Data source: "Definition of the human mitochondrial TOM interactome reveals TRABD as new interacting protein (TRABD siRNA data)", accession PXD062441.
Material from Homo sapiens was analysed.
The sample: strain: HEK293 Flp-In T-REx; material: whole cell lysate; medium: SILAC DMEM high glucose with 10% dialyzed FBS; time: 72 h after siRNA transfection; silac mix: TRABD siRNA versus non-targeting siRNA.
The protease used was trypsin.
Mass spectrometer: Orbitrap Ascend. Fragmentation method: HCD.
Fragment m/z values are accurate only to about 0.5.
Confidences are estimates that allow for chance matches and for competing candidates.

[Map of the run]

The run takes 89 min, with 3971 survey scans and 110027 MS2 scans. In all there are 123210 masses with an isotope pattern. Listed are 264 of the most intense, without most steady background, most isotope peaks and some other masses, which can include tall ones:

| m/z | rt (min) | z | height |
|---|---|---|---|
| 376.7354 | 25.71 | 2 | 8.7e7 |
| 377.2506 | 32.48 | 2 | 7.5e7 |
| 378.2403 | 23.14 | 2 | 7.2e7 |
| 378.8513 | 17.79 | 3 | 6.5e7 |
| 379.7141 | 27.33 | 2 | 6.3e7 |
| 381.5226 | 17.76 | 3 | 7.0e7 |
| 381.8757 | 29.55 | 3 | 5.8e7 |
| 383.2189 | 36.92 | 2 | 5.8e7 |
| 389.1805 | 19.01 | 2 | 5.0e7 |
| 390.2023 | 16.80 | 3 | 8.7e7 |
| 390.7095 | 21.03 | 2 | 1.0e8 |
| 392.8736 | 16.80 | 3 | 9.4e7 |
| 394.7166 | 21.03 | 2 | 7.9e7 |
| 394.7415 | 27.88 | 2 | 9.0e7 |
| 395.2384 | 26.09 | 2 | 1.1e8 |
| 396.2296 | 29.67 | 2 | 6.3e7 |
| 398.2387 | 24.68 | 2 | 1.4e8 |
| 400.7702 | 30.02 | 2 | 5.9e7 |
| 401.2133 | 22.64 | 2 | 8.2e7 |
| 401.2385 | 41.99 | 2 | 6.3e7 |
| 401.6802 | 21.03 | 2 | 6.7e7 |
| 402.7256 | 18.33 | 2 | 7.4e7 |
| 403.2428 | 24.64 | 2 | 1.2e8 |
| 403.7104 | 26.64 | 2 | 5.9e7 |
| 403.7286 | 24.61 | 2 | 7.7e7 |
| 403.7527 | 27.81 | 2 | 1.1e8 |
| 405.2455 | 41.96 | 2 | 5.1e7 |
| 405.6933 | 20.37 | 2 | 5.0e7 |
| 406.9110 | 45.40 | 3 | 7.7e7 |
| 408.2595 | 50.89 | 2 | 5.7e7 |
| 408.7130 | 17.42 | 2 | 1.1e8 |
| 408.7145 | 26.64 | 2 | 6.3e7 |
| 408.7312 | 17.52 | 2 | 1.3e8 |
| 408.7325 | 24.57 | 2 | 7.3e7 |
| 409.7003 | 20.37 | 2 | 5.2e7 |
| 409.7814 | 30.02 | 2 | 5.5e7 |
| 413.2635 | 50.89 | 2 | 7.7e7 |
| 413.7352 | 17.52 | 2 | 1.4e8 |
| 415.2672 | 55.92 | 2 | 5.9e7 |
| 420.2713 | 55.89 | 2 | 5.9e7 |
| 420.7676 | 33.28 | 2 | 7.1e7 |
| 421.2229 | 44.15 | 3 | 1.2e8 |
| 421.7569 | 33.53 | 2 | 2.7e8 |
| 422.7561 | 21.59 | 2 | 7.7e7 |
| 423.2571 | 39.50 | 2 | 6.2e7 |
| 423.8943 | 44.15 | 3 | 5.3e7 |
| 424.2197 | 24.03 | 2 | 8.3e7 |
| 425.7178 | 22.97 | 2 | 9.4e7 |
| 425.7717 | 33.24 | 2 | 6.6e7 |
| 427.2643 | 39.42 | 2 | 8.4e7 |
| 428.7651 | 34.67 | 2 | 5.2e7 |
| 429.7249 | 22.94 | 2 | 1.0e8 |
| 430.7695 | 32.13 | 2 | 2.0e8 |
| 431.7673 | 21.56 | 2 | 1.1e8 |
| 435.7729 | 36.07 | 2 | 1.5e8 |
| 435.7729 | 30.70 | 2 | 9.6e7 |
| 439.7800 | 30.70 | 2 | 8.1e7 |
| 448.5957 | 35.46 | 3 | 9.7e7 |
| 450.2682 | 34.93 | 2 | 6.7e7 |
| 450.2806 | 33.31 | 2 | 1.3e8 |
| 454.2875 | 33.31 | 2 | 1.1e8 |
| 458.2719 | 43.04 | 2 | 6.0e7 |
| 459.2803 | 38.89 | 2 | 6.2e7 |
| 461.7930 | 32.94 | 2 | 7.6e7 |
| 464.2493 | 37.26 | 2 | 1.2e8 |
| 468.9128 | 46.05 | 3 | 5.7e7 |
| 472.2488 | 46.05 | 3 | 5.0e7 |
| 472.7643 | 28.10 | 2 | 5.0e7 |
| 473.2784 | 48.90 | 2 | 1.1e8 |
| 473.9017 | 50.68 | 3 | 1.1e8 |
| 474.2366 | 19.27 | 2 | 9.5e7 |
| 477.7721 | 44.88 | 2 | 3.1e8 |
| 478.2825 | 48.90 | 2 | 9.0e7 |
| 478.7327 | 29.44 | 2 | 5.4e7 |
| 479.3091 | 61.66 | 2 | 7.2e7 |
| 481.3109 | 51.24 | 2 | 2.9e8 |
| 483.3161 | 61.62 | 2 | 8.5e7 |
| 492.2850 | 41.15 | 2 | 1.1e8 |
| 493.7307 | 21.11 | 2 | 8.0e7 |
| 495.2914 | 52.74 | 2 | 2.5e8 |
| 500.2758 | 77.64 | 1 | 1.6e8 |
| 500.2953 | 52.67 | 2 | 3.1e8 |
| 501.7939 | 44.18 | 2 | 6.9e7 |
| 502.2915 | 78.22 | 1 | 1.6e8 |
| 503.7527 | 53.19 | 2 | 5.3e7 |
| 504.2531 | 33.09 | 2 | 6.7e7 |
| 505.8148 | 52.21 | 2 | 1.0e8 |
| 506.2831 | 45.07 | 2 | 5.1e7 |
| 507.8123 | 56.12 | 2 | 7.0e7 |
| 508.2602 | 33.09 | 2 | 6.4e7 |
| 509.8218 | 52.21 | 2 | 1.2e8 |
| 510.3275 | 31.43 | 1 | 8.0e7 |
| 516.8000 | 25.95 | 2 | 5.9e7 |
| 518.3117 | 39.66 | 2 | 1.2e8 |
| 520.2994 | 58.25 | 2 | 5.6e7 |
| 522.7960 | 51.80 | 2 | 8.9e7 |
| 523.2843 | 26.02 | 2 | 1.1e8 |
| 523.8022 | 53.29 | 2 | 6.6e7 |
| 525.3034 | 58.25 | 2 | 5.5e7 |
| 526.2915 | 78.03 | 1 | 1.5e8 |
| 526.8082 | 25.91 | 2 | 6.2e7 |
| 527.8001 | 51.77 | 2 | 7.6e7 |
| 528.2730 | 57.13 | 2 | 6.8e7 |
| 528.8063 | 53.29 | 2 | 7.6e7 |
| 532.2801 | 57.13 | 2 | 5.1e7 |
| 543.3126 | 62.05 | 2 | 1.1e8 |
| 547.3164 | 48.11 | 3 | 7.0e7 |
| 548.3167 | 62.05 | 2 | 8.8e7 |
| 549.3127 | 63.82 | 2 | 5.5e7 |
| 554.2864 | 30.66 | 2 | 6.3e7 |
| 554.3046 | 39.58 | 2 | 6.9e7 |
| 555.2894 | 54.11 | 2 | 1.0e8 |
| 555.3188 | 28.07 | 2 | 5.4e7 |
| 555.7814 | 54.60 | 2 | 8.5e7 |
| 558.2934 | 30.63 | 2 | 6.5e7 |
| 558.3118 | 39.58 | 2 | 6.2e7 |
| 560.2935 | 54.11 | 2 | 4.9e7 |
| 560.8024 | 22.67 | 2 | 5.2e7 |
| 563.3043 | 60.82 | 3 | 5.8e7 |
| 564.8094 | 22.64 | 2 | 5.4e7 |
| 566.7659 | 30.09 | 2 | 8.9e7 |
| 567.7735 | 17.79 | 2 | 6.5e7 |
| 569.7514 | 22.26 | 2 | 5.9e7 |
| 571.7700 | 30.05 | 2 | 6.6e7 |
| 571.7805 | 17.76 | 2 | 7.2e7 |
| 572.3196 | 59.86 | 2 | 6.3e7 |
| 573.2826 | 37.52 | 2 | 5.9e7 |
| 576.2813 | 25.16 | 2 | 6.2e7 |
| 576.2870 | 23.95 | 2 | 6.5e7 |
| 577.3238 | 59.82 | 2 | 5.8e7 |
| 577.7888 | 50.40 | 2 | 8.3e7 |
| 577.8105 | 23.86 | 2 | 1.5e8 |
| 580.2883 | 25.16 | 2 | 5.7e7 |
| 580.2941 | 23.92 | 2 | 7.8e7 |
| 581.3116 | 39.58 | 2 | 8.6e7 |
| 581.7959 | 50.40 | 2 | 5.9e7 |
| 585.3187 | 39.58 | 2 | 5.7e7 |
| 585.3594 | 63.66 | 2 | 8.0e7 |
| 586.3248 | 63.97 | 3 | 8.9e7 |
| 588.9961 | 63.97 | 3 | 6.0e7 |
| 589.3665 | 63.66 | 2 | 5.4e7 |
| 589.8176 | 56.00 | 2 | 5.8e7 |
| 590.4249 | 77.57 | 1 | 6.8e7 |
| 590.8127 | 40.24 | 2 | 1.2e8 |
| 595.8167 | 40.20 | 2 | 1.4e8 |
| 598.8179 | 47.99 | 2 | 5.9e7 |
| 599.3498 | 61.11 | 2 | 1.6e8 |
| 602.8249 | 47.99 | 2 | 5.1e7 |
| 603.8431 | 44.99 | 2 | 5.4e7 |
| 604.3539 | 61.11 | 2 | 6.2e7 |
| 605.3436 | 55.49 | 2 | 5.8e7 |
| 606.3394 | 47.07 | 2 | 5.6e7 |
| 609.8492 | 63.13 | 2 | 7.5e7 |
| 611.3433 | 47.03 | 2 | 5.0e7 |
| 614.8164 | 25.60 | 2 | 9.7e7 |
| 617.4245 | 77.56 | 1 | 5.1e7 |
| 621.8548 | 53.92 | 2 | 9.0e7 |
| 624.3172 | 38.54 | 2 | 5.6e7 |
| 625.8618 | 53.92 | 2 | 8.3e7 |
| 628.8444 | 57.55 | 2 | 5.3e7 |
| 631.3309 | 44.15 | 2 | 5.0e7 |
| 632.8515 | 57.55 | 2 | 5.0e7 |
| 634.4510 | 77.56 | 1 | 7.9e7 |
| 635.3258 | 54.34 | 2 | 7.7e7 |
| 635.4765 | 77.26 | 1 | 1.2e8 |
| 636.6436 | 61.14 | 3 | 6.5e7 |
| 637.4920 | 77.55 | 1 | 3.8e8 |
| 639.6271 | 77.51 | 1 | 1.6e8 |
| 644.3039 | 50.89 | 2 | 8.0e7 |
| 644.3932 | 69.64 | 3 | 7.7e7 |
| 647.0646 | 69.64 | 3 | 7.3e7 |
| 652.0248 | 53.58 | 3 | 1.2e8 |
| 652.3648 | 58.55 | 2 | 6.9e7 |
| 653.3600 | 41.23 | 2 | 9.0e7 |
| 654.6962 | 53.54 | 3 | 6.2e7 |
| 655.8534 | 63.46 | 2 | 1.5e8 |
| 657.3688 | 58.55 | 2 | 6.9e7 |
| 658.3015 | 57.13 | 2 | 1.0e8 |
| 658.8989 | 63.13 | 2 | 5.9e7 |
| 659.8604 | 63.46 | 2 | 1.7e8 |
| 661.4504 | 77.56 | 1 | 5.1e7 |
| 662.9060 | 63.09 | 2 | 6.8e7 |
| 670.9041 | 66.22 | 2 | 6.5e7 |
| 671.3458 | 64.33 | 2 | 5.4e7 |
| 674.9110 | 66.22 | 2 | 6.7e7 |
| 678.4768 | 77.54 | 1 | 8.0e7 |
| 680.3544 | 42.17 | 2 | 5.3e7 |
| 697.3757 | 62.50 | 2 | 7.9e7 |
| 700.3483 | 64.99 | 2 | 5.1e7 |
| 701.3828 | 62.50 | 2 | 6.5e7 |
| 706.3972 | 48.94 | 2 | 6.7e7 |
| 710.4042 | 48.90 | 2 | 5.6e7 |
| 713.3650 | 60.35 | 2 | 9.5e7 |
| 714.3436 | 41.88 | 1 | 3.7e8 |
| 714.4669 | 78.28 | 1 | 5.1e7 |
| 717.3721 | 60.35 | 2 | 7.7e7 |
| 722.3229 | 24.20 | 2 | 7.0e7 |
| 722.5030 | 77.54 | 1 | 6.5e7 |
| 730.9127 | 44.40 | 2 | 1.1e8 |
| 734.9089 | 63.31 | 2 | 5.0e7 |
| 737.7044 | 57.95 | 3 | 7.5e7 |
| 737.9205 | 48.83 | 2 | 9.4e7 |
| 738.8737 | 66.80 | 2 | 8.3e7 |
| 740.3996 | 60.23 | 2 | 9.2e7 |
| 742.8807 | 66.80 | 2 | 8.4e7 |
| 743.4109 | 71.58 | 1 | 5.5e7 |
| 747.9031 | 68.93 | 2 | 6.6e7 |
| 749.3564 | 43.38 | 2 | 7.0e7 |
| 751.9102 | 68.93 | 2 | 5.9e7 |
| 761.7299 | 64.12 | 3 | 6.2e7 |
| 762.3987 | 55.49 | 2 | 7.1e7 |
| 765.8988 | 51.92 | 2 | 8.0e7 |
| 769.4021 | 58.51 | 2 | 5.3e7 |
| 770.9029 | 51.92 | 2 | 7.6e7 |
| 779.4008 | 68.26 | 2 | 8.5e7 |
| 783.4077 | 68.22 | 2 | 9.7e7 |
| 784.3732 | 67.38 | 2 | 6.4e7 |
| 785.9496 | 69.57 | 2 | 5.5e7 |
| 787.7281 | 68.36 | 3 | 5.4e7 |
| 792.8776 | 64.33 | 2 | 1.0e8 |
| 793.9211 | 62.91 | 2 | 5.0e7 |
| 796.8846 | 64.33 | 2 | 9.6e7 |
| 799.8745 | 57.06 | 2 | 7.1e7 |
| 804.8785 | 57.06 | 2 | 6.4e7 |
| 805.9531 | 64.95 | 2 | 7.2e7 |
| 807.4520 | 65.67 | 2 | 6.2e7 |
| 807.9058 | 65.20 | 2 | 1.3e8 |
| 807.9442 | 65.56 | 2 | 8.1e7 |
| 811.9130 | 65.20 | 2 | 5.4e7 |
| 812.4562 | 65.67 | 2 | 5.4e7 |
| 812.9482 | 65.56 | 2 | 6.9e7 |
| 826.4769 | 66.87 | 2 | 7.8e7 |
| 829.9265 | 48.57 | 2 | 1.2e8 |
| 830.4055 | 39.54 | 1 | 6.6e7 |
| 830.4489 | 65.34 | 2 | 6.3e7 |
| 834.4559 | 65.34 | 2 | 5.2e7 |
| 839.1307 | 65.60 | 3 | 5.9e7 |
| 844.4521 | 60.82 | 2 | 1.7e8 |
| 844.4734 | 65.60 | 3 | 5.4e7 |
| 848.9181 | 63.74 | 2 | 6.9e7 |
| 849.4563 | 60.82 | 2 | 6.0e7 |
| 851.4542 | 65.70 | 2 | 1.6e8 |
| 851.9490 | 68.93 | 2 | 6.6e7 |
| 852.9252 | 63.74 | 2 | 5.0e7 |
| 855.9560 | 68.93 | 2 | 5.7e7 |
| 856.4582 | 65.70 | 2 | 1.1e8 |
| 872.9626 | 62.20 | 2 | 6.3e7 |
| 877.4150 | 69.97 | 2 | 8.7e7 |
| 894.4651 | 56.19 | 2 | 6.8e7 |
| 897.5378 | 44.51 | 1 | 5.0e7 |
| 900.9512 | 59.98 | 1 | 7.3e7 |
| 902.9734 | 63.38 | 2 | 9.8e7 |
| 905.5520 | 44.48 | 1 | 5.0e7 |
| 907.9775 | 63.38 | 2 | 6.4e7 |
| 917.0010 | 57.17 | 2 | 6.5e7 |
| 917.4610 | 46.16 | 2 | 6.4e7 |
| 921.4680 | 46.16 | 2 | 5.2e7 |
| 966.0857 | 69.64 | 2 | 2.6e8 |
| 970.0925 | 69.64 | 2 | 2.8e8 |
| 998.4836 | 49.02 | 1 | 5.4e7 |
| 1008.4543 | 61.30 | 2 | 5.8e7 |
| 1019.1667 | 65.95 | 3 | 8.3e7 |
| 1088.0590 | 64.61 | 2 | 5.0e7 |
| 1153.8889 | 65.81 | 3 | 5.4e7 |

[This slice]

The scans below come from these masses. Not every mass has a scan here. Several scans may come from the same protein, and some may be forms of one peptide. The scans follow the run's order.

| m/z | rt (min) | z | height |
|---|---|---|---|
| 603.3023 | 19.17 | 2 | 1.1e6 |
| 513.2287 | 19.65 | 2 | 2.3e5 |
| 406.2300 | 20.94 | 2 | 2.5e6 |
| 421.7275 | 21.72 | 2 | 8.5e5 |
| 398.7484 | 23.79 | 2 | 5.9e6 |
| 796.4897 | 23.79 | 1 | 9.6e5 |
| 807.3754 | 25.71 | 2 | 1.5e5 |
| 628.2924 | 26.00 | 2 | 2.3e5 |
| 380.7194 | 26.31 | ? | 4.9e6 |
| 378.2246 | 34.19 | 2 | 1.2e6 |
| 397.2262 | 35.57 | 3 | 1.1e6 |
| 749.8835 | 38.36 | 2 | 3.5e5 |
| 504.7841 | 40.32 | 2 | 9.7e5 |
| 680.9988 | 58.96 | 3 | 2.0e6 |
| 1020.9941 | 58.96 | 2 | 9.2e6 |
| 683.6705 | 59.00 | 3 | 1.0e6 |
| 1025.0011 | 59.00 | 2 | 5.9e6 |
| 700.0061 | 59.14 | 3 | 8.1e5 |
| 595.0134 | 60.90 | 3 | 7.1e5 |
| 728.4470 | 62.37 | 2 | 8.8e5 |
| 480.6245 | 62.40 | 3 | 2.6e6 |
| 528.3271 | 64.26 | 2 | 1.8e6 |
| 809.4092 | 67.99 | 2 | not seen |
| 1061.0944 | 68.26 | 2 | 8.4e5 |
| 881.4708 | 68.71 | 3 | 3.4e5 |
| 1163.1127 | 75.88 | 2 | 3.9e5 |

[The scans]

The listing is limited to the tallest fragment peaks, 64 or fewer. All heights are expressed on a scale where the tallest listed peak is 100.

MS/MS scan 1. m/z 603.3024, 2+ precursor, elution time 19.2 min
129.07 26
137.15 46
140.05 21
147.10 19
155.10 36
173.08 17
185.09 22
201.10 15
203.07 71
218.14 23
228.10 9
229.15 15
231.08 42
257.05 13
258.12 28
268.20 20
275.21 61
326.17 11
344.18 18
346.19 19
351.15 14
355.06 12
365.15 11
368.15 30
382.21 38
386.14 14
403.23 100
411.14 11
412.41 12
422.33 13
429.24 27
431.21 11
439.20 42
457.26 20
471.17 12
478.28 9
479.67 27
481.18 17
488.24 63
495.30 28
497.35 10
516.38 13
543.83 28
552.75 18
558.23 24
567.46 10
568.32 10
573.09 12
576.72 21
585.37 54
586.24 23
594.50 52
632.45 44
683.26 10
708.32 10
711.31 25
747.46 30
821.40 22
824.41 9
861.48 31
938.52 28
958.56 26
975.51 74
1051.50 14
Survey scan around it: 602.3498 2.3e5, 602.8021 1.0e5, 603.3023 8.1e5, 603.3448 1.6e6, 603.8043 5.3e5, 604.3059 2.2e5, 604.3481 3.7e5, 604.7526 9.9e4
Interpretation: TENNDHINLK[+8.0142], 99%
Protein: Small ubiquitin-related modifier 2 (SUMO2, P61956)
Annotation:
975.51  y8
203.07  a2
488.24  y8++
594.50  precursor-H2O++
137.15  y1-H2O
632.45  y5
231.08  b2
382.21  y3
155.10  y1
861.48  y7
747.46  y6
495.30  y4
938.52  b8
711.31  b6
268.20  y2
552.75  y9++
1051.50  b9
431.21  a4 or y7++
683.26  a6
824.41  b7
478.28  y4-NH3

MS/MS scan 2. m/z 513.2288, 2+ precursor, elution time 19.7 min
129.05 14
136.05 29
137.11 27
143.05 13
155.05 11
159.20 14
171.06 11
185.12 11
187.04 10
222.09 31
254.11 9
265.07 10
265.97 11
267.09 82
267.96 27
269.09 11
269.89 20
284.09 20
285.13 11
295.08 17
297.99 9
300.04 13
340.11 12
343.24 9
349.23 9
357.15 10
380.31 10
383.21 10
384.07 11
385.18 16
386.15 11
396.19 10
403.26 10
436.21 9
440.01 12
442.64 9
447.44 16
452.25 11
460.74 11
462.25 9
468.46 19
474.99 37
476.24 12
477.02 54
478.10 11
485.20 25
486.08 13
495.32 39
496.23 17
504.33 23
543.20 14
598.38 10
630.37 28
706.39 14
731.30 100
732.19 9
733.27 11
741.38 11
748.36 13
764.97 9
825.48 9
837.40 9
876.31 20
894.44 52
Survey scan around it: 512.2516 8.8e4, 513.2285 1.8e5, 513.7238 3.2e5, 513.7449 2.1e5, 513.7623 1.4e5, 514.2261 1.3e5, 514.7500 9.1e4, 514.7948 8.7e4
Interpretation: MYTSC[+57.0215]VEK[+8.0142], 99%
Protein: Ubiquinol-cytochrome c reductase complex assembly factor 1 (UQCC1, Q9NVA1)
Annotation:
731.30  y6
267.09  a2
894.44  y7
136.05  imm(Y)
630.37  y5
504.33  precursor-H2O++
284.09  y2
295.08  b2
543.20  y4
155.05  y1
396.19  b3
383.21  y3
732.19  y6 isotope

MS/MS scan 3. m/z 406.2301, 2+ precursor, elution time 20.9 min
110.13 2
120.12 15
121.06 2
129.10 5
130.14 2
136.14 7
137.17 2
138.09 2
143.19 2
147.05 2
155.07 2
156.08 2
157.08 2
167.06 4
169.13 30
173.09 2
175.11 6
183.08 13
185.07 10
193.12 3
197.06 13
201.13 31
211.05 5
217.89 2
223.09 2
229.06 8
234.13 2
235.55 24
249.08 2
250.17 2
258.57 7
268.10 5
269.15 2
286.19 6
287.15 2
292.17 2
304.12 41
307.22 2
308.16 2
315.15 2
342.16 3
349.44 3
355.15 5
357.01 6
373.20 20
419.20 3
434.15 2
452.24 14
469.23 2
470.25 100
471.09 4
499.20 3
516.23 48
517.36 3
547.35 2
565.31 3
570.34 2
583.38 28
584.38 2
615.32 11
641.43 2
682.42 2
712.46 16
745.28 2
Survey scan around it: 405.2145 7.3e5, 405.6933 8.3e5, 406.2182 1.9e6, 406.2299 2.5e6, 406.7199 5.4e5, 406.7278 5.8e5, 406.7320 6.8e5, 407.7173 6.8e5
Interpretation: EVLPSTR[+10.0083], 99%
Protein: Staphylococcal nuclease domain-containing protein 1 (SND1, Q7KZF4)
Annotation:
470.25  y4
201.13  a2
583.38  y5
235.55  y4++
373.20  y3
452.24  y4-H2O
185.07  y1
229.06  b2
286.19  y2
268.10  y2-H2O
211.05  b2-H2O
355.15  y3-H2O
471.09  y4 isotope
167.06  y1-H2O
565.31  y5-H2O
342.16  b3
584.38  y5 isotope

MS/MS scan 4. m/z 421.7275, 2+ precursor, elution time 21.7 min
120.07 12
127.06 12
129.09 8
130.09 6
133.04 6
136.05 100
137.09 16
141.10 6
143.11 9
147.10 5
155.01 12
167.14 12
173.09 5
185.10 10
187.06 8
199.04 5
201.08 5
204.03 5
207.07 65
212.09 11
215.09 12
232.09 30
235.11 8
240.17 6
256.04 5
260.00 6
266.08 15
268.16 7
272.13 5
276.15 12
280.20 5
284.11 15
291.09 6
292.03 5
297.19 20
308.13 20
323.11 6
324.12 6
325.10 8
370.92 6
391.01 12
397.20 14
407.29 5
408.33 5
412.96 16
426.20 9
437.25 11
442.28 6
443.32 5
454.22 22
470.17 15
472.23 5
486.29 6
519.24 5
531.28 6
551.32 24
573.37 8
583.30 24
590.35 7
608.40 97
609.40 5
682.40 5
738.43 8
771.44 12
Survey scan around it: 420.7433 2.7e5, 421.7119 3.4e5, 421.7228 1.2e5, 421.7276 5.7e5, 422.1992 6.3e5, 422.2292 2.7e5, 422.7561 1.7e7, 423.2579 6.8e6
Interpretation: AYGPGLEK[+8.0142], 99%
Protein: Filamin-B (FLNB, O75369)
Annotation:
136.05  imm(Y)
608.40  y6
207.07  a2
551.32  y5
454.22  y4
412.96  precursor-H2O++
284.11  y2
266.08  y2-H2O
397.20  y3
771.44  y7
276.15  y5++
155.01  y1
437.25  y4-NH3
235.11  b2
590.35  y6-H2O
531.28  a6
609.40  y6 isotope

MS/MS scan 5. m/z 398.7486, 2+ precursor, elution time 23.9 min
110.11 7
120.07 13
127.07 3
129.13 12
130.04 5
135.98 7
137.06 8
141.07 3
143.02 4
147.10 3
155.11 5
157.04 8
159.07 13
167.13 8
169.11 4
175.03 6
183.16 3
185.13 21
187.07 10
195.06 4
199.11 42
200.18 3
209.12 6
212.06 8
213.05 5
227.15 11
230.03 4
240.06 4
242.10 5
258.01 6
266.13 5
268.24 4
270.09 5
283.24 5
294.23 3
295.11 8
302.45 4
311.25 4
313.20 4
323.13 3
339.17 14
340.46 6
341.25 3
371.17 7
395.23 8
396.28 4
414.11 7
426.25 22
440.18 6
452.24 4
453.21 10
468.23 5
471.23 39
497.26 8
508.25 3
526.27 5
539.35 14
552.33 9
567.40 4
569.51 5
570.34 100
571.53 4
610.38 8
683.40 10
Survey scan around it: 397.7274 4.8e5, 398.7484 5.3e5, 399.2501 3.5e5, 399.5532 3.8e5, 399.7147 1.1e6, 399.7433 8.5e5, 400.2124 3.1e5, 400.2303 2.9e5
Interpretation: LIVGTAGR[+10.0083], 99%
Protein: Mitotic checkpoint protein BUB3 (BUB3, O43684)
Annotation:
570.34  y6
199.11  a2
471.23  y5
185.13  y1
227.15  b2
683.40  y7
453.21  y5-H2O
552.33  y6-H2O
295.11  y3-H2O
167.13  y1-H2O
209.12  b2-H2O
242.10  y2
571.53  y6 isotope
313.20  y3

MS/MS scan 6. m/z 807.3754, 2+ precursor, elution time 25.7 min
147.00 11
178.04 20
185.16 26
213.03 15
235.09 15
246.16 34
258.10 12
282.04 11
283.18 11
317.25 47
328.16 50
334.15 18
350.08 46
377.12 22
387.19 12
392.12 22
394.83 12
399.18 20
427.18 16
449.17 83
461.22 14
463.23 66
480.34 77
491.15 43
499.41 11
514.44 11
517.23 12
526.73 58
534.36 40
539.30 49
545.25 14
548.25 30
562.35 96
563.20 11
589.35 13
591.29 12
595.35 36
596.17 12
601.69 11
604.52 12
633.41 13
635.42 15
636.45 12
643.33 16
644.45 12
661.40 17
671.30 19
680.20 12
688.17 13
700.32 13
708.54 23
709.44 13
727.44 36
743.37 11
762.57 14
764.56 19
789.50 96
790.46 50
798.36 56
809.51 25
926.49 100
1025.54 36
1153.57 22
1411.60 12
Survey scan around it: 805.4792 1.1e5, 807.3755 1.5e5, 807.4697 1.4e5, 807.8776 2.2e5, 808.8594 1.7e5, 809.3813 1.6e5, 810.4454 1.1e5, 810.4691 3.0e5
Interpretation: TTEEQVQASTPC[+57.0215]PR[+10.0083], 99%
Protein: Ribosome biogenesis protein BOP1 (BOP1, Q14137)
Annotation:
926.49  y8
539.30  y4
1025.54  y9
727.44  y6
185.16  y1 or b2-H2O
1153.57  y10
671.30  b6-NH3
461.22  b4
589.35  b5
1411.60  y12 or b13-H2O

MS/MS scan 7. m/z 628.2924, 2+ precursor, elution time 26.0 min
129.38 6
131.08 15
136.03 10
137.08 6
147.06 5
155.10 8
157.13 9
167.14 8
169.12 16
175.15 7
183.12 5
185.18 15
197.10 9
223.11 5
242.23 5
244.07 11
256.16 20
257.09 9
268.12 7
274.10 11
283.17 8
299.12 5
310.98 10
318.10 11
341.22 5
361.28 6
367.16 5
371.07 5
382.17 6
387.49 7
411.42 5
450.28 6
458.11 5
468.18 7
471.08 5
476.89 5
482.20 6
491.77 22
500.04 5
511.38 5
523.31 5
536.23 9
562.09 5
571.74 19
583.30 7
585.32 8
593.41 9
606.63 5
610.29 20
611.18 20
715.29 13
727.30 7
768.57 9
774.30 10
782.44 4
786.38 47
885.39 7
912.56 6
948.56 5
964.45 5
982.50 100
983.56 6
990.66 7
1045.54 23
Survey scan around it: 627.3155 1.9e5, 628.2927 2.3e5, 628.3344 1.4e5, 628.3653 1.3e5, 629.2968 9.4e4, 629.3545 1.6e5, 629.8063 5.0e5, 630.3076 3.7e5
Interpretation: LC[+57.0215]PVASC[+57.0215]PDAR[+10.0083], 99%
Protein: Leucine-rich repeat and WD repeat-containing protein 1 (LRWD1, Q9UFC0)
Annotation:
982.50  y9
786.38  y7
491.77  y9++
256.16  y2 or b2-H2O
611.18  y5-NH3
610.29  b6-H2O or y5-H2O
571.74  y10++
185.18  y1
715.29  y6
274.10  b2
167.14  y1-H2O
468.18  y4
983.56  y9 isotope
450.28  y4-H2O
523.31  b5-H2O
964.45  y9-H2O

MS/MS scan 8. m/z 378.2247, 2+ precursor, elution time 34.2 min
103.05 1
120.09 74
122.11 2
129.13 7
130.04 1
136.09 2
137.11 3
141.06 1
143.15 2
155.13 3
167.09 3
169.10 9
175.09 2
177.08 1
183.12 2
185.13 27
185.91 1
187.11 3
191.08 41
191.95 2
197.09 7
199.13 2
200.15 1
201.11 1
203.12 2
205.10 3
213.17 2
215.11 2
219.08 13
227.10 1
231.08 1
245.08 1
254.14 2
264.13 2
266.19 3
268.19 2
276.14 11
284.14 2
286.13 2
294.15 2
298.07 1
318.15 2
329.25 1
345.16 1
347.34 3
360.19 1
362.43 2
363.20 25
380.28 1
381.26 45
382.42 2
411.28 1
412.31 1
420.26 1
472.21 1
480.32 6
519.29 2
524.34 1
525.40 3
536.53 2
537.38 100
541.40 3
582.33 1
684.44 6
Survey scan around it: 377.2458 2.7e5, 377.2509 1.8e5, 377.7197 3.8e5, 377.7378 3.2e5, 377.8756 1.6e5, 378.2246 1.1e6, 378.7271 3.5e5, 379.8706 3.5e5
Interpretation: AFGVPVR[+10.0083], 99%
Protein: Cyclin-dependent kinase 2 (CDK2, P24941)
Annotation:
537.38  y5
120.09  imm(F)
381.26  y3
191.08  a2
185.13  y1
363.20  y3-H2O
219.08  b2
276.14  b3
684.44  y6
480.32  y4
266.19  y2-H2O
167.09  y1-H2O
284.14  y2
382.42  y3 isotope
519.29  y5-H2O

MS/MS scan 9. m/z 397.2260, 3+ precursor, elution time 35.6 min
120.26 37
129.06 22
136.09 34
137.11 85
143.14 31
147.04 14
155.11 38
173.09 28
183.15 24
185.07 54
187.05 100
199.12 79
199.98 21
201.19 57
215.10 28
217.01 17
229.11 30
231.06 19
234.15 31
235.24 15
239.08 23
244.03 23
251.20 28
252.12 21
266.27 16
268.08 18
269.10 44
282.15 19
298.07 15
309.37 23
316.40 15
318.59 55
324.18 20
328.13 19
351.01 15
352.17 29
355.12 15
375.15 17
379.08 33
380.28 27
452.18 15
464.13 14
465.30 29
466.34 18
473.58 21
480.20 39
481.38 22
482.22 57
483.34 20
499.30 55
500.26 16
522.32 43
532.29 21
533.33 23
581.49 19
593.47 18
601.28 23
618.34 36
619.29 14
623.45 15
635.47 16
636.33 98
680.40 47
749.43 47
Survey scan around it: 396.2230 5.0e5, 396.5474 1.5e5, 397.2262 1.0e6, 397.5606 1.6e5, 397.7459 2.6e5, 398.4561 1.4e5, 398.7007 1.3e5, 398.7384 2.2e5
Interpretation: LLDVIHTENK[+8.0142], 99%
Protein: Cyclin-dependent kinase 2 (CDK2, P24941)
Annotation:
636.33  y5
137.11  y1-H2O
199.12  a2
482.22  y8++
499.30  y4
318.59  y5++
749.43  y6
269.10  y2
155.11  y1
251.20  y2-H2O
324.18  b3-H2O
375.15  y6++
500.26  y4 isotope

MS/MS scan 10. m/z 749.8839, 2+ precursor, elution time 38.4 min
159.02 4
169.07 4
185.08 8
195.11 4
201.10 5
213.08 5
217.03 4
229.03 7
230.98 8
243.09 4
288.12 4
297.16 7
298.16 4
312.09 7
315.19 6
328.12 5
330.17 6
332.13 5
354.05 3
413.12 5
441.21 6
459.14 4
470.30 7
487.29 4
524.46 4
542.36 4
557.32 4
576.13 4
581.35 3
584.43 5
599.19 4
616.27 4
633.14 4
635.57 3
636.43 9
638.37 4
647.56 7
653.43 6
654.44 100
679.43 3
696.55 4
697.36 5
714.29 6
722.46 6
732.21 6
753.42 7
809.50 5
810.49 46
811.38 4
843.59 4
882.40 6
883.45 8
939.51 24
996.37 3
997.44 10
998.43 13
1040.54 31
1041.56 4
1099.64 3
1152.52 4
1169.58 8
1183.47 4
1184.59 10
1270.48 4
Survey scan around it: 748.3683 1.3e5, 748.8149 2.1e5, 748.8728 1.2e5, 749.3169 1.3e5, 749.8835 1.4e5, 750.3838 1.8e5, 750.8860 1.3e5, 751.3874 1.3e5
Interpretation: LDTETEGVPSTAIR[+10.0083], 99%
Protein: Cyclin-dependent kinase 2 (CDK2, P24941)
Annotation:
654.44  y6
810.49  y8
1040.54  y10
939.51  y9
1169.58  y11
185.08  y1
312.09  b3-H2O
470.30  y4
229.03  b2
753.42  y7
330.17  b3
441.21  b4-H2O
201.10  a2
1183.47  b12-H2O
557.32  y5
298.16  y2
542.36  b5-H2O
1152.52  y11-NH3
811.38  y8 isotope
1041.56  y10 isotope
459.14  b4

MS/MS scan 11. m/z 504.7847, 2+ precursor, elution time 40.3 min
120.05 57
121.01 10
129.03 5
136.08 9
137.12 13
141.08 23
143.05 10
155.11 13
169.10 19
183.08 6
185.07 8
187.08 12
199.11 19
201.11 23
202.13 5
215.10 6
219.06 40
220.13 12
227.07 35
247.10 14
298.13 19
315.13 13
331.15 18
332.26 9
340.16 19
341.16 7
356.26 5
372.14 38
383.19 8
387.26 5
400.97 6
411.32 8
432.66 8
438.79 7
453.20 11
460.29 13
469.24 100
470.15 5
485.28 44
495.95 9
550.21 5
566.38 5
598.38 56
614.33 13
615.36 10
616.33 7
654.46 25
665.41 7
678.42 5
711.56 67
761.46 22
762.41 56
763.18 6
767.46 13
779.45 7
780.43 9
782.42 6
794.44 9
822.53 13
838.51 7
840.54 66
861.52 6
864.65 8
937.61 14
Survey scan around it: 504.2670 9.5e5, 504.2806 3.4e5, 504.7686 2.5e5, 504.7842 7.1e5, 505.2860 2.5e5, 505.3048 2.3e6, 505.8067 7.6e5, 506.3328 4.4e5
Interpretation: APEILLGC[+57.0215]K[+8.0142], 99%
Protein: Cyclin-dependent kinase 2 (CDK2, P24941)
Annotation:
469.24  y8++
711.56  y6
840.54  y7
598.38  y5
485.28  y4
372.14  y3
141.08  a2
298.13  b3
169.10  b2
937.61  y8
137.12  y1-H2O
822.53  y7-H2O
155.11  y1
315.13  y2
495.95  precursor-H2O++
411.32  b4
356.26  y6++

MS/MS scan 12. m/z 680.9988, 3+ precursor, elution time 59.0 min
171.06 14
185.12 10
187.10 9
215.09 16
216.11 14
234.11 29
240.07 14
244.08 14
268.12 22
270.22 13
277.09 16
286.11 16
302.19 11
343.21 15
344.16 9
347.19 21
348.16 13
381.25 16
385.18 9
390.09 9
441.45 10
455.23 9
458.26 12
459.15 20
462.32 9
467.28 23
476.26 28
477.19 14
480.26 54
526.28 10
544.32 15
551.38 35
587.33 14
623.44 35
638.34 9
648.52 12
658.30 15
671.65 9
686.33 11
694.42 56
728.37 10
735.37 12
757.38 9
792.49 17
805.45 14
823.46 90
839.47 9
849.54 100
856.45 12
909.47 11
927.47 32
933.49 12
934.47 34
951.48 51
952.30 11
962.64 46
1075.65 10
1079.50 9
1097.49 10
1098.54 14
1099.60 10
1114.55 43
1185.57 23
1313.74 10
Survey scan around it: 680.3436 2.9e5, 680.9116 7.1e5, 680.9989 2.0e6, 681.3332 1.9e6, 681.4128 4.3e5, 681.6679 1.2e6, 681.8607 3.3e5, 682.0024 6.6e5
Interpretation: GIVDQSQQAYQEAFEISK, 99%
Protein: 14-3-3 protein zeta/delta (YWHAZ, P63104)
Annotation:
823.46  y7
694.42  y6
951.48  y8
1114.55  y9
623.44  y5
934.47  y8-NH3
927.47  b9
234.11  y2
476.26  y4
1185.57  y10
347.19  y3
171.06  b2
805.45  y7-H2O
270.22  b3
856.45  b8
933.49  y8-H2O
648.52  y11-H2O++
458.26  y4-H2O
909.47  b9-H2O
952.30  y8 isotope
728.37  b7
1097.49  y9-NH3
1313.74  y11
455.23  b9-H2O++
385.18  b4

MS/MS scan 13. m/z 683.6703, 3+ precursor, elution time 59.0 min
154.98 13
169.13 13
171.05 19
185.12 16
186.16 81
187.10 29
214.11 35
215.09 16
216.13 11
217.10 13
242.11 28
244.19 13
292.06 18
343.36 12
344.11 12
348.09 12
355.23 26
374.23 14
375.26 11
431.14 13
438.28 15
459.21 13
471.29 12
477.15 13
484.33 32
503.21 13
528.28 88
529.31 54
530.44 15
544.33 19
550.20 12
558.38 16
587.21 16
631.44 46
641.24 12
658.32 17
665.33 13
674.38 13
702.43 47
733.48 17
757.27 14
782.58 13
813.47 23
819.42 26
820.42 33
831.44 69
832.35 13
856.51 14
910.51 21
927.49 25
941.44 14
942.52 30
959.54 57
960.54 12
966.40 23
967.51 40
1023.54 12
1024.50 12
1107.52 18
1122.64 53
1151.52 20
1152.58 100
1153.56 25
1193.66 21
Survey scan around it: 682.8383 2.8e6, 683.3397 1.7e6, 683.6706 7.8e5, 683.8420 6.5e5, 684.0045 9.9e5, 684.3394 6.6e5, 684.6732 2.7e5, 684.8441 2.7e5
Relative to scan 12, the neutral mass is about 8.01 Da heavier. Shared peaks include scan 12's b2, b8 and b9. Shifted by that mass: scan 12's y2 to 242.11, y3 to 355.23, y4 to 484.33, y5 to 631.44, y6 to 702.43.
Interpretation: GIVDQSQQAYQEAFEISK[+8.0142], 99%
Protein: 14-3-3 protein zeta/delta (YWHAZ, P63104)
Annotation:
831.44  y7
959.54  y8
1122.64  y9
702.43  y6
631.44  y5
484.33  y4
942.52  y8-NH3
242.11  y2
355.23  y3
927.49  b9
813.47  y7-H2O
1193.66  y10
171.05  b2
856.51  b8
665.33  b12-H2O++
832.35  y7 isotope
674.38  b12++
960.54  y8 isotope

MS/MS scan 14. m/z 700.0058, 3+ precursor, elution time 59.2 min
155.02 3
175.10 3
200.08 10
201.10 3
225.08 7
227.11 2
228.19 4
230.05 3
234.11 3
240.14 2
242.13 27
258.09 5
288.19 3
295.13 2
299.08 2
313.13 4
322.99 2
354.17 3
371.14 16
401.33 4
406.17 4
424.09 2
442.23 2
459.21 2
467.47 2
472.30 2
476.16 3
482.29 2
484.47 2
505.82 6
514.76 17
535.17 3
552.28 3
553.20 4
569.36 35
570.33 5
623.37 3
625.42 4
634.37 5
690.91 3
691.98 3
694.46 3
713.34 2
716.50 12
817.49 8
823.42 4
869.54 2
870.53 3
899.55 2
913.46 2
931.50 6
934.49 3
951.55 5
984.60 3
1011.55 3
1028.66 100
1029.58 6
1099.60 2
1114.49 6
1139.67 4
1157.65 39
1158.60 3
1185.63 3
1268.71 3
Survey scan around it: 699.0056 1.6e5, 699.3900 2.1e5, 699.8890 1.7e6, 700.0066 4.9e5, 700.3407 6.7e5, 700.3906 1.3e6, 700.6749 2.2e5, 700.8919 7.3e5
Against scan 12, this peptide measures about 57.02 Da heavier. Recurring here: that scan's y2, y5, y6, y7, y8, y9 and y10. Moved by the same mass: that scan's b2 to 228.19, b4 to 442.23, b8 to 913.46, b9 to 984.60.
Interpretation: [+57.0215]-GIVDQSQQAYQEAFEISK, 75%
Protein: 14-3-3 protein zeta/delta (YWHAZ, P63104), if the peptide is right
Annotation:
200.08  a2
1114.49  y9
951.55  y8
823.42  y7
228.19  b2
694.46  y6
934.49  y8-NH3
984.60  b9
1185.63  y10
623.37  y5
552.28  b5-H2O
234.11  y2
442.23  b4
913.46  b8

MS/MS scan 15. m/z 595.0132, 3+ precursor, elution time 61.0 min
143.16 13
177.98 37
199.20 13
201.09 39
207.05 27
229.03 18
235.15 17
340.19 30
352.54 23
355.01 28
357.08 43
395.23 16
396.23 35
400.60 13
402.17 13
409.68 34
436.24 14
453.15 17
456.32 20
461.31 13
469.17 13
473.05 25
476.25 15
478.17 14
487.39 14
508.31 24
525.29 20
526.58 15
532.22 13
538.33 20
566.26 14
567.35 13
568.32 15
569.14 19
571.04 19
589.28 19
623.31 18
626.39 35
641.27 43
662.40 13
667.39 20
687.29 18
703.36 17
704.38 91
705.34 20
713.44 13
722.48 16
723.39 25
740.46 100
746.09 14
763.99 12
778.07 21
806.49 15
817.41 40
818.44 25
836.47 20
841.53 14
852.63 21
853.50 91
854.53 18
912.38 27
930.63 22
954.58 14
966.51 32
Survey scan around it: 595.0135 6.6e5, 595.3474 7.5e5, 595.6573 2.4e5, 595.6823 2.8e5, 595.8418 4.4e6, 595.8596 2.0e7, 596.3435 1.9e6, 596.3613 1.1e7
Interpretation: DLK[+8.0142]PQNLLINTEGAIK[+8.0142], 99%
Protein: Cyclin-dependent kinase 2 (CDK2, P24941)
Annotation:
740.46  y7
853.50  y8
704.38  b6
817.41  b7
201.09  a2
626.39  y6
396.23  y4
409.68  b7++
966.51  y9
723.39  y7-NH3 or b13++
818.44  b7 isotope
508.31  y5-NH3
930.63  b8
778.07  y14++
705.34  b6 isotope
525.29  y5
836.47  y8-NH3
589.28  precursor-H2O+++
229.03  b2
854.53  y8 isotope

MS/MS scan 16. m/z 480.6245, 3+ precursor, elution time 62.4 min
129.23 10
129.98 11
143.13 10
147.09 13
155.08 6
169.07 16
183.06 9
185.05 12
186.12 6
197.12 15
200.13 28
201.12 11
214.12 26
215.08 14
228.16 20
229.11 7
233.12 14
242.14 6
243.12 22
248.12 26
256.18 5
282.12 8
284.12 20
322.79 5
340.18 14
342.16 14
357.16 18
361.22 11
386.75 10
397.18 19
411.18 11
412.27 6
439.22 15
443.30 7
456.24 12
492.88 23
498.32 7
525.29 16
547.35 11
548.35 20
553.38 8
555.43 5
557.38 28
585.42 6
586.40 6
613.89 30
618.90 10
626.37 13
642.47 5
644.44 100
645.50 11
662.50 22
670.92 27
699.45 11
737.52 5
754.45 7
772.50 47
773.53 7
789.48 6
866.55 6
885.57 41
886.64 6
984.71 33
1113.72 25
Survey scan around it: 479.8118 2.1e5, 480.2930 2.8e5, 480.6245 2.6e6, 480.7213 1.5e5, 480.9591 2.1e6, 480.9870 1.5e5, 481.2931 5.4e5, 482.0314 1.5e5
Interpretation: VNLEVIKPWITK, 99%
Protein: Serine/arginine repetitive matrix protein 1 (SRRM1, Q8IYB3)
Annotation:
644.44  y5
772.50  y6
885.57  y7
984.71  y8
613.89  y10++
557.38  y9++
670.92  y11++
214.12  b2
248.12  y2
1113.72  y9
492.88  y8++
548.35  y9-H2O++
197.12  b2-NH3
439.22  b4-NH3
626.37  y5-H2O
147.09  y1
456.24  b4
645.50  y5 isotope
547.35  y4
361.22  y3
386.75  y6++
754.45  y6-H2O
443.30  y7++
773.53  y6 isotope
886.64  y7 isotope
555.43  b5
322.79  y5++

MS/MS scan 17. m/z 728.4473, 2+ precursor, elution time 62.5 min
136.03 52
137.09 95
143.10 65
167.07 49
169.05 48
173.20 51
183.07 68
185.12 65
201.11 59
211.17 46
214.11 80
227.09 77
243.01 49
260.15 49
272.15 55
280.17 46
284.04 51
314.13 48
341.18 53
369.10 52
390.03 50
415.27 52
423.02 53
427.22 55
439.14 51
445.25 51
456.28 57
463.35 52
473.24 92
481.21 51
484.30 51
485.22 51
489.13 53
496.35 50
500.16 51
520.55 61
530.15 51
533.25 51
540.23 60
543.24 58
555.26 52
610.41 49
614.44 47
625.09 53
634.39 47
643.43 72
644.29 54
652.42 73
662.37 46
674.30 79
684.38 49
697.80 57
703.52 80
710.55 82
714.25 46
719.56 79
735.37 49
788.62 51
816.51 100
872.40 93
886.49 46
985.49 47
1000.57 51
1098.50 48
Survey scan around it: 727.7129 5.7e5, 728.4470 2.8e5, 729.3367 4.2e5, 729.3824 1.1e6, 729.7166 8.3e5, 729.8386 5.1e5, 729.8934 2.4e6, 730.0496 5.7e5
Interpretation: VNLEVIK[+8.0142]PWITK[+8.0142], 45%
Protein: Serine/arginine repetitive matrix protein 1 (SRRM1, Q8IYB3), if the peptide is right
Annotation:
137.09  y1-H2O
214.11  b2
719.56  precursor-H2O++
652.42  y5
456.28  b4
369.10  y3
555.26  b5 or y4
1000.57  y8
788.62  y6

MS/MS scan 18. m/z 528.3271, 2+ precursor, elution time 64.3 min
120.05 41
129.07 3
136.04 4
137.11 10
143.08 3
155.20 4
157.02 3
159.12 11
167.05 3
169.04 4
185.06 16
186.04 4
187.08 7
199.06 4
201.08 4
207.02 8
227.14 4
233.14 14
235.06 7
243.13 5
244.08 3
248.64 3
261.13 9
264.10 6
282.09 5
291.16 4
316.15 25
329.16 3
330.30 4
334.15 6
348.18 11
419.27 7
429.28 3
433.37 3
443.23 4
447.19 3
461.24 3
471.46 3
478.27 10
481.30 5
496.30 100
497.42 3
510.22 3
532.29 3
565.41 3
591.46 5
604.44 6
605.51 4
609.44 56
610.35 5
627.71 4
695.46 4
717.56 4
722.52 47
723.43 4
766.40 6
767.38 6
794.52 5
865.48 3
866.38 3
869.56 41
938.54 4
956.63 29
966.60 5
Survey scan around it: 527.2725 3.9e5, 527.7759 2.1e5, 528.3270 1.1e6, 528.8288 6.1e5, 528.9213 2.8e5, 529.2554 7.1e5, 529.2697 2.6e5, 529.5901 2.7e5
Interpretation: VSFLLPTLR[+10.0083], 99%
Protein: Leucine-rich repeat and WD repeat-containing protein 1 (LRWD1, Q9UFC0)
Annotation:
496.30  y4
609.44  y5
722.52  y6
120.05  imm(F)
869.56  y7
956.63  y8
316.15  b3-H2O
185.06  y1
159.12  a2
478.27  y4-H2O
419.27  a4
187.08  b2
334.15  b3
591.46  y5-H2O
610.35  y5 isotope
723.43  y6 isotope
169.04  b2-H2O
938.54  y8-H2O
447.19  b4
497.42  y4 isotope
429.28  b4-H2O
248.64  y4++

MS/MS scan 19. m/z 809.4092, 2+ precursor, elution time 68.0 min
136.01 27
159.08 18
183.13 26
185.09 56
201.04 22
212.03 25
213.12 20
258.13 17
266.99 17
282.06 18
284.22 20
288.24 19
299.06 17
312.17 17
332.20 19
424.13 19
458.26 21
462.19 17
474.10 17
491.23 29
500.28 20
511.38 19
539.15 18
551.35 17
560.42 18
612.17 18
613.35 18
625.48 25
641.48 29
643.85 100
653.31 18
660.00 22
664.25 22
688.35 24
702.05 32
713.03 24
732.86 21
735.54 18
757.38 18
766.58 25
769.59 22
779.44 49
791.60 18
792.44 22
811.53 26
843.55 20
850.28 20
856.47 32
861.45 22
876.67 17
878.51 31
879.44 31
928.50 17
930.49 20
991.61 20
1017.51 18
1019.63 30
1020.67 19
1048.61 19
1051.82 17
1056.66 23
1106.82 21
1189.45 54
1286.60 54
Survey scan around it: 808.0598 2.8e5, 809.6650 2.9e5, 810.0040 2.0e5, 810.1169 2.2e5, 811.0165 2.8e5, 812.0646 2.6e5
Interpretation: ALFPGDSEIDQLFR[+10.0083], 99%
Protein: Cyclin-dependent kinase 2 (CDK2, P24941) (or a close relative)
Annotation:
643.85  y11++
185.09  y1 or b2
1189.45  y10
1286.60  y11
688.35  y5 or b7
458.26  a5
930.49  y7
332.20  y2 or b3
1017.51  y8

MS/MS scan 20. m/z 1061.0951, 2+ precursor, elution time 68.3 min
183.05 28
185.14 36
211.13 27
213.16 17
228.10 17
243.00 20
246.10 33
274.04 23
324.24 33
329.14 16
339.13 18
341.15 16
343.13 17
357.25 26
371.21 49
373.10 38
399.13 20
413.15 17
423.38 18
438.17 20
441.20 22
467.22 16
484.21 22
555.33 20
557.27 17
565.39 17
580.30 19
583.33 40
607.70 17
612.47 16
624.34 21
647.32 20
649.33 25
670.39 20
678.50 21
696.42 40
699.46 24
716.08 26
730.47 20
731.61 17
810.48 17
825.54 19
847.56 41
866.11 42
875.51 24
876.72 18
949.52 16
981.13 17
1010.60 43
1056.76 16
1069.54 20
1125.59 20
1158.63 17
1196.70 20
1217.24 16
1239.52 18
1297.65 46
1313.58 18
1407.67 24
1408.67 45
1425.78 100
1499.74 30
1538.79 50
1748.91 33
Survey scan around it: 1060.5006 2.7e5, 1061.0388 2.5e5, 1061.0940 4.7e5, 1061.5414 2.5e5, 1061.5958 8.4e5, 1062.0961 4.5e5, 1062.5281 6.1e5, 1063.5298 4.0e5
Interpretation: VLC[+57.0215]PIIQTADYPINLAAIK[+8.0142], 99%
Protein: CLIP-associating protein 2 (CLASP2, O75122) (or a close relative)
Annotation:
1425.78  y13
1538.79  y14
1297.65  y12
1010.60  y9
866.11  y16-H2O++
847.56  y8
583.33  b5
696.42  b6
373.10  b3
185.14  a2
1748.91  y16
649.33  y12++
875.51  y16++
1407.67  y13-H2O
678.50  b6-H2O
555.33  a5
1125.59  y10
1196.70  y11
339.13  y3
565.39  b5-H2O
213.16  b2

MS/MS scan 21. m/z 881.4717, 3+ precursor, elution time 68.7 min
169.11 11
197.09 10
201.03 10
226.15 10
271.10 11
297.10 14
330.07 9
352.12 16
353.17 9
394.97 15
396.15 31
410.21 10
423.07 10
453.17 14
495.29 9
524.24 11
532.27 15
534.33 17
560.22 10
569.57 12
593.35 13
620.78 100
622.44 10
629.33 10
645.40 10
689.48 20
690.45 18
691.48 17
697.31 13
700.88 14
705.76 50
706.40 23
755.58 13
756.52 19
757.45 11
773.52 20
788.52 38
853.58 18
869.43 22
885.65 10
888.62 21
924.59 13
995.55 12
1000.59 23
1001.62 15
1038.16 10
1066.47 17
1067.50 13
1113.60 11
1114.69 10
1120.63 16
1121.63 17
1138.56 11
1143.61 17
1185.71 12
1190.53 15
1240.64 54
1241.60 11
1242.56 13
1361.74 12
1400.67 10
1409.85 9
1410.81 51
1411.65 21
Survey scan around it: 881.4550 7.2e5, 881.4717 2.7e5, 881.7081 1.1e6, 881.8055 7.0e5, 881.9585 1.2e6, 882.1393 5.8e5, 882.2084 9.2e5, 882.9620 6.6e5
Interpretation: LVAGSTDQLLSAFVPPEEPPLQPAR[+10.0083], 90%
Protein: Ribosome biogenesis protein BOP1 (BOP1, Q14137)
Annotation:
620.78  y11++
1240.64  y11
788.52  y7
1143.61  y10
394.97  y7++
1241.60  y11 isotope
410.21  b5-H2O
885.65  b9

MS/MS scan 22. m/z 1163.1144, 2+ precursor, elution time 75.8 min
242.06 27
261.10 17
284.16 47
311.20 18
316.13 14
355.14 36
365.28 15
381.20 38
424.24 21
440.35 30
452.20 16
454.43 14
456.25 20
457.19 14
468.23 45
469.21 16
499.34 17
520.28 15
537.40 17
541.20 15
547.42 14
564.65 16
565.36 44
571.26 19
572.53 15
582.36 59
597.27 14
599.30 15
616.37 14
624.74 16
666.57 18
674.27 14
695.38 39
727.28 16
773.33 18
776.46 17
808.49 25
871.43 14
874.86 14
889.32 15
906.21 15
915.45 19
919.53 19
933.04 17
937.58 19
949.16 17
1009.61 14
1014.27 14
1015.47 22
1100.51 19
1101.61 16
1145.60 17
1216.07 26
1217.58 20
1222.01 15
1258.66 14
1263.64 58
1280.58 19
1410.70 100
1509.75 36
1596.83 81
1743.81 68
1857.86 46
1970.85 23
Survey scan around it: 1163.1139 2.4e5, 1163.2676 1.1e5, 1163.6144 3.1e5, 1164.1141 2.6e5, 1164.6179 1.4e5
Interpretation: LGLALNFSVFYYEILNSPEK[+8.0142], 99%
Protein: 14-3-3 protein zeta/delta (YWHAZ, P63104) (or a close relative)
Annotation:
1410.70  y11
1596.83  y13
1743.81  y14
582.36  b6 or y5
1263.64  y10
284.16  y2 or b3
1857.86  y15
468.23  y4
565.36  b6-NH3
695.38  y6
381.20  y3
355.14  b4
1509.75  y12
440.35  a5
808.49  y7
1970.85  y16
919.53  y8-H2O
937.58  y8
915.45  b9
1100.51  y9
1101.61  y9 isotope
469.21  y4 isotope

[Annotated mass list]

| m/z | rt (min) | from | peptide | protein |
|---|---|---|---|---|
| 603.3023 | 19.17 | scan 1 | TENNDHINLK[+8.0142] | SUMO2 |
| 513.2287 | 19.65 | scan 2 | MYTSC[+57.0215]VEK[+8.0142] | UQCC1 |
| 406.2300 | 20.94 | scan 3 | EVLPSTR[+10.0083] | SND1 |
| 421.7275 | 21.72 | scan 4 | AYGPGLEK[+8.0142] | FLNB |
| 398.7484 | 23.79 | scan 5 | LIVGTAGR[+10.0083] | BUB3 |
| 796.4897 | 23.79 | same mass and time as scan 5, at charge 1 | LIVGTAGR[+10.0083] | BUB3 |
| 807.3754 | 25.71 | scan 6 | TTEEQVQASTPC[+57.0215]PR[+10.0083] | BOP1 |
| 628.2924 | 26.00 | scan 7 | LC[+57.0215]PVASC[+57.0215]PDAR[+10.0083] | LRWD1 |
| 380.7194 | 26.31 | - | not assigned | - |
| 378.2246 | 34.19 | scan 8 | AFGVPVR[+10.0083] | CDK2 |
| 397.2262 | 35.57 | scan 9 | LLDVIHTENK[+8.0142] | CDK2 |
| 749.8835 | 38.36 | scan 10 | LDTETEGVPSTAIR[+10.0083] | CDK2 |
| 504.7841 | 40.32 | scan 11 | APEILLGC[+57.0215]K[+8.0142] | CDK2 |
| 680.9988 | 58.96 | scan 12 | GIVDQSQQAYQEAFEISK | YWHAZ |
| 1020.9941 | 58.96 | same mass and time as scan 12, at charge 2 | GIVDQSQQAYQEAFEISK | YWHAZ |
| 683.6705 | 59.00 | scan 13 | GIVDQSQQAYQEAFEISK[+8.0142] | YWHAZ |
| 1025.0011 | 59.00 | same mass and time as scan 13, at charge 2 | GIVDQSQQAYQEAFEISK[+8.0142] | YWHAZ |
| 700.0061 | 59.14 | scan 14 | [+57.0215]-GIVDQSQQAYQEAFEISK (uncertain) | YWHAZ, if the peptide is right |
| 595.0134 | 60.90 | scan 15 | DLK[+8.0142]PQNLLINTEGAIK[+8.0142] | CDK2 |
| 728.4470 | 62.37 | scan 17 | VNLEVIK[+8.0142]PWITK[+8.0142] (only a guess) | SRRM1, if the peptide is right |
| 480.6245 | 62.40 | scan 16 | VNLEVIKPWITK | SRRM1 |
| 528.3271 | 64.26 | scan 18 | VSFLLPTLR[+10.0083] | LRWD1 |
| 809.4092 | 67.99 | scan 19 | ALFPGDSEIDQLFR[+10.0083] | CDK2 (or a close relative) |
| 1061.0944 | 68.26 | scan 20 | VLC[+57.0215]PIIQTADYPINLAAIK[+8.0142] | CLASP2 (or a close relative) |
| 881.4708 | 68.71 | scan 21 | LVAGSTDQLLSAFVPPEEPPLQPAR[+10.0083] | BOP1 |
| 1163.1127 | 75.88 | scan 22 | LGLALNFSVFYYEILNSPEK[+8.0142] | YWHAZ (or a close relative) |

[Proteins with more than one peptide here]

- Scans 6 and 21: 2 peptides of Ribosome biogenesis protein BOP1 (BOP1, Q14137). These scans cover residues 97-110 and 490-514 of its 746 residues.
- Scans 7 and 18: 2 peptides of Leucine-rich repeat and WD repeat-containing protein 1 (LRWD1, Q9UFC0). These scans cover residues 112-120 and 448-458 of its 647 residues.
- Scans 8, 9, 10, 11, 15 and 19: 6 peptides of Cyclin-dependent kinase 2 (CDK2, P24941). These scans cover residues 37-50, 66-75, 127-142, 151-157, 170-178 and 201-214 of its 298 residues. 1 of the peptides could also come from a close relative.
- Scans 12, 13 and 22: 2 peptides of 14-3-3 protein zeta/delta (YWHAZ, P63104). These scans cover residues 140-157 and 168-187 of its 245 residues. 1 of the peptides could also come from a close relative. Scan 14 may belong here too.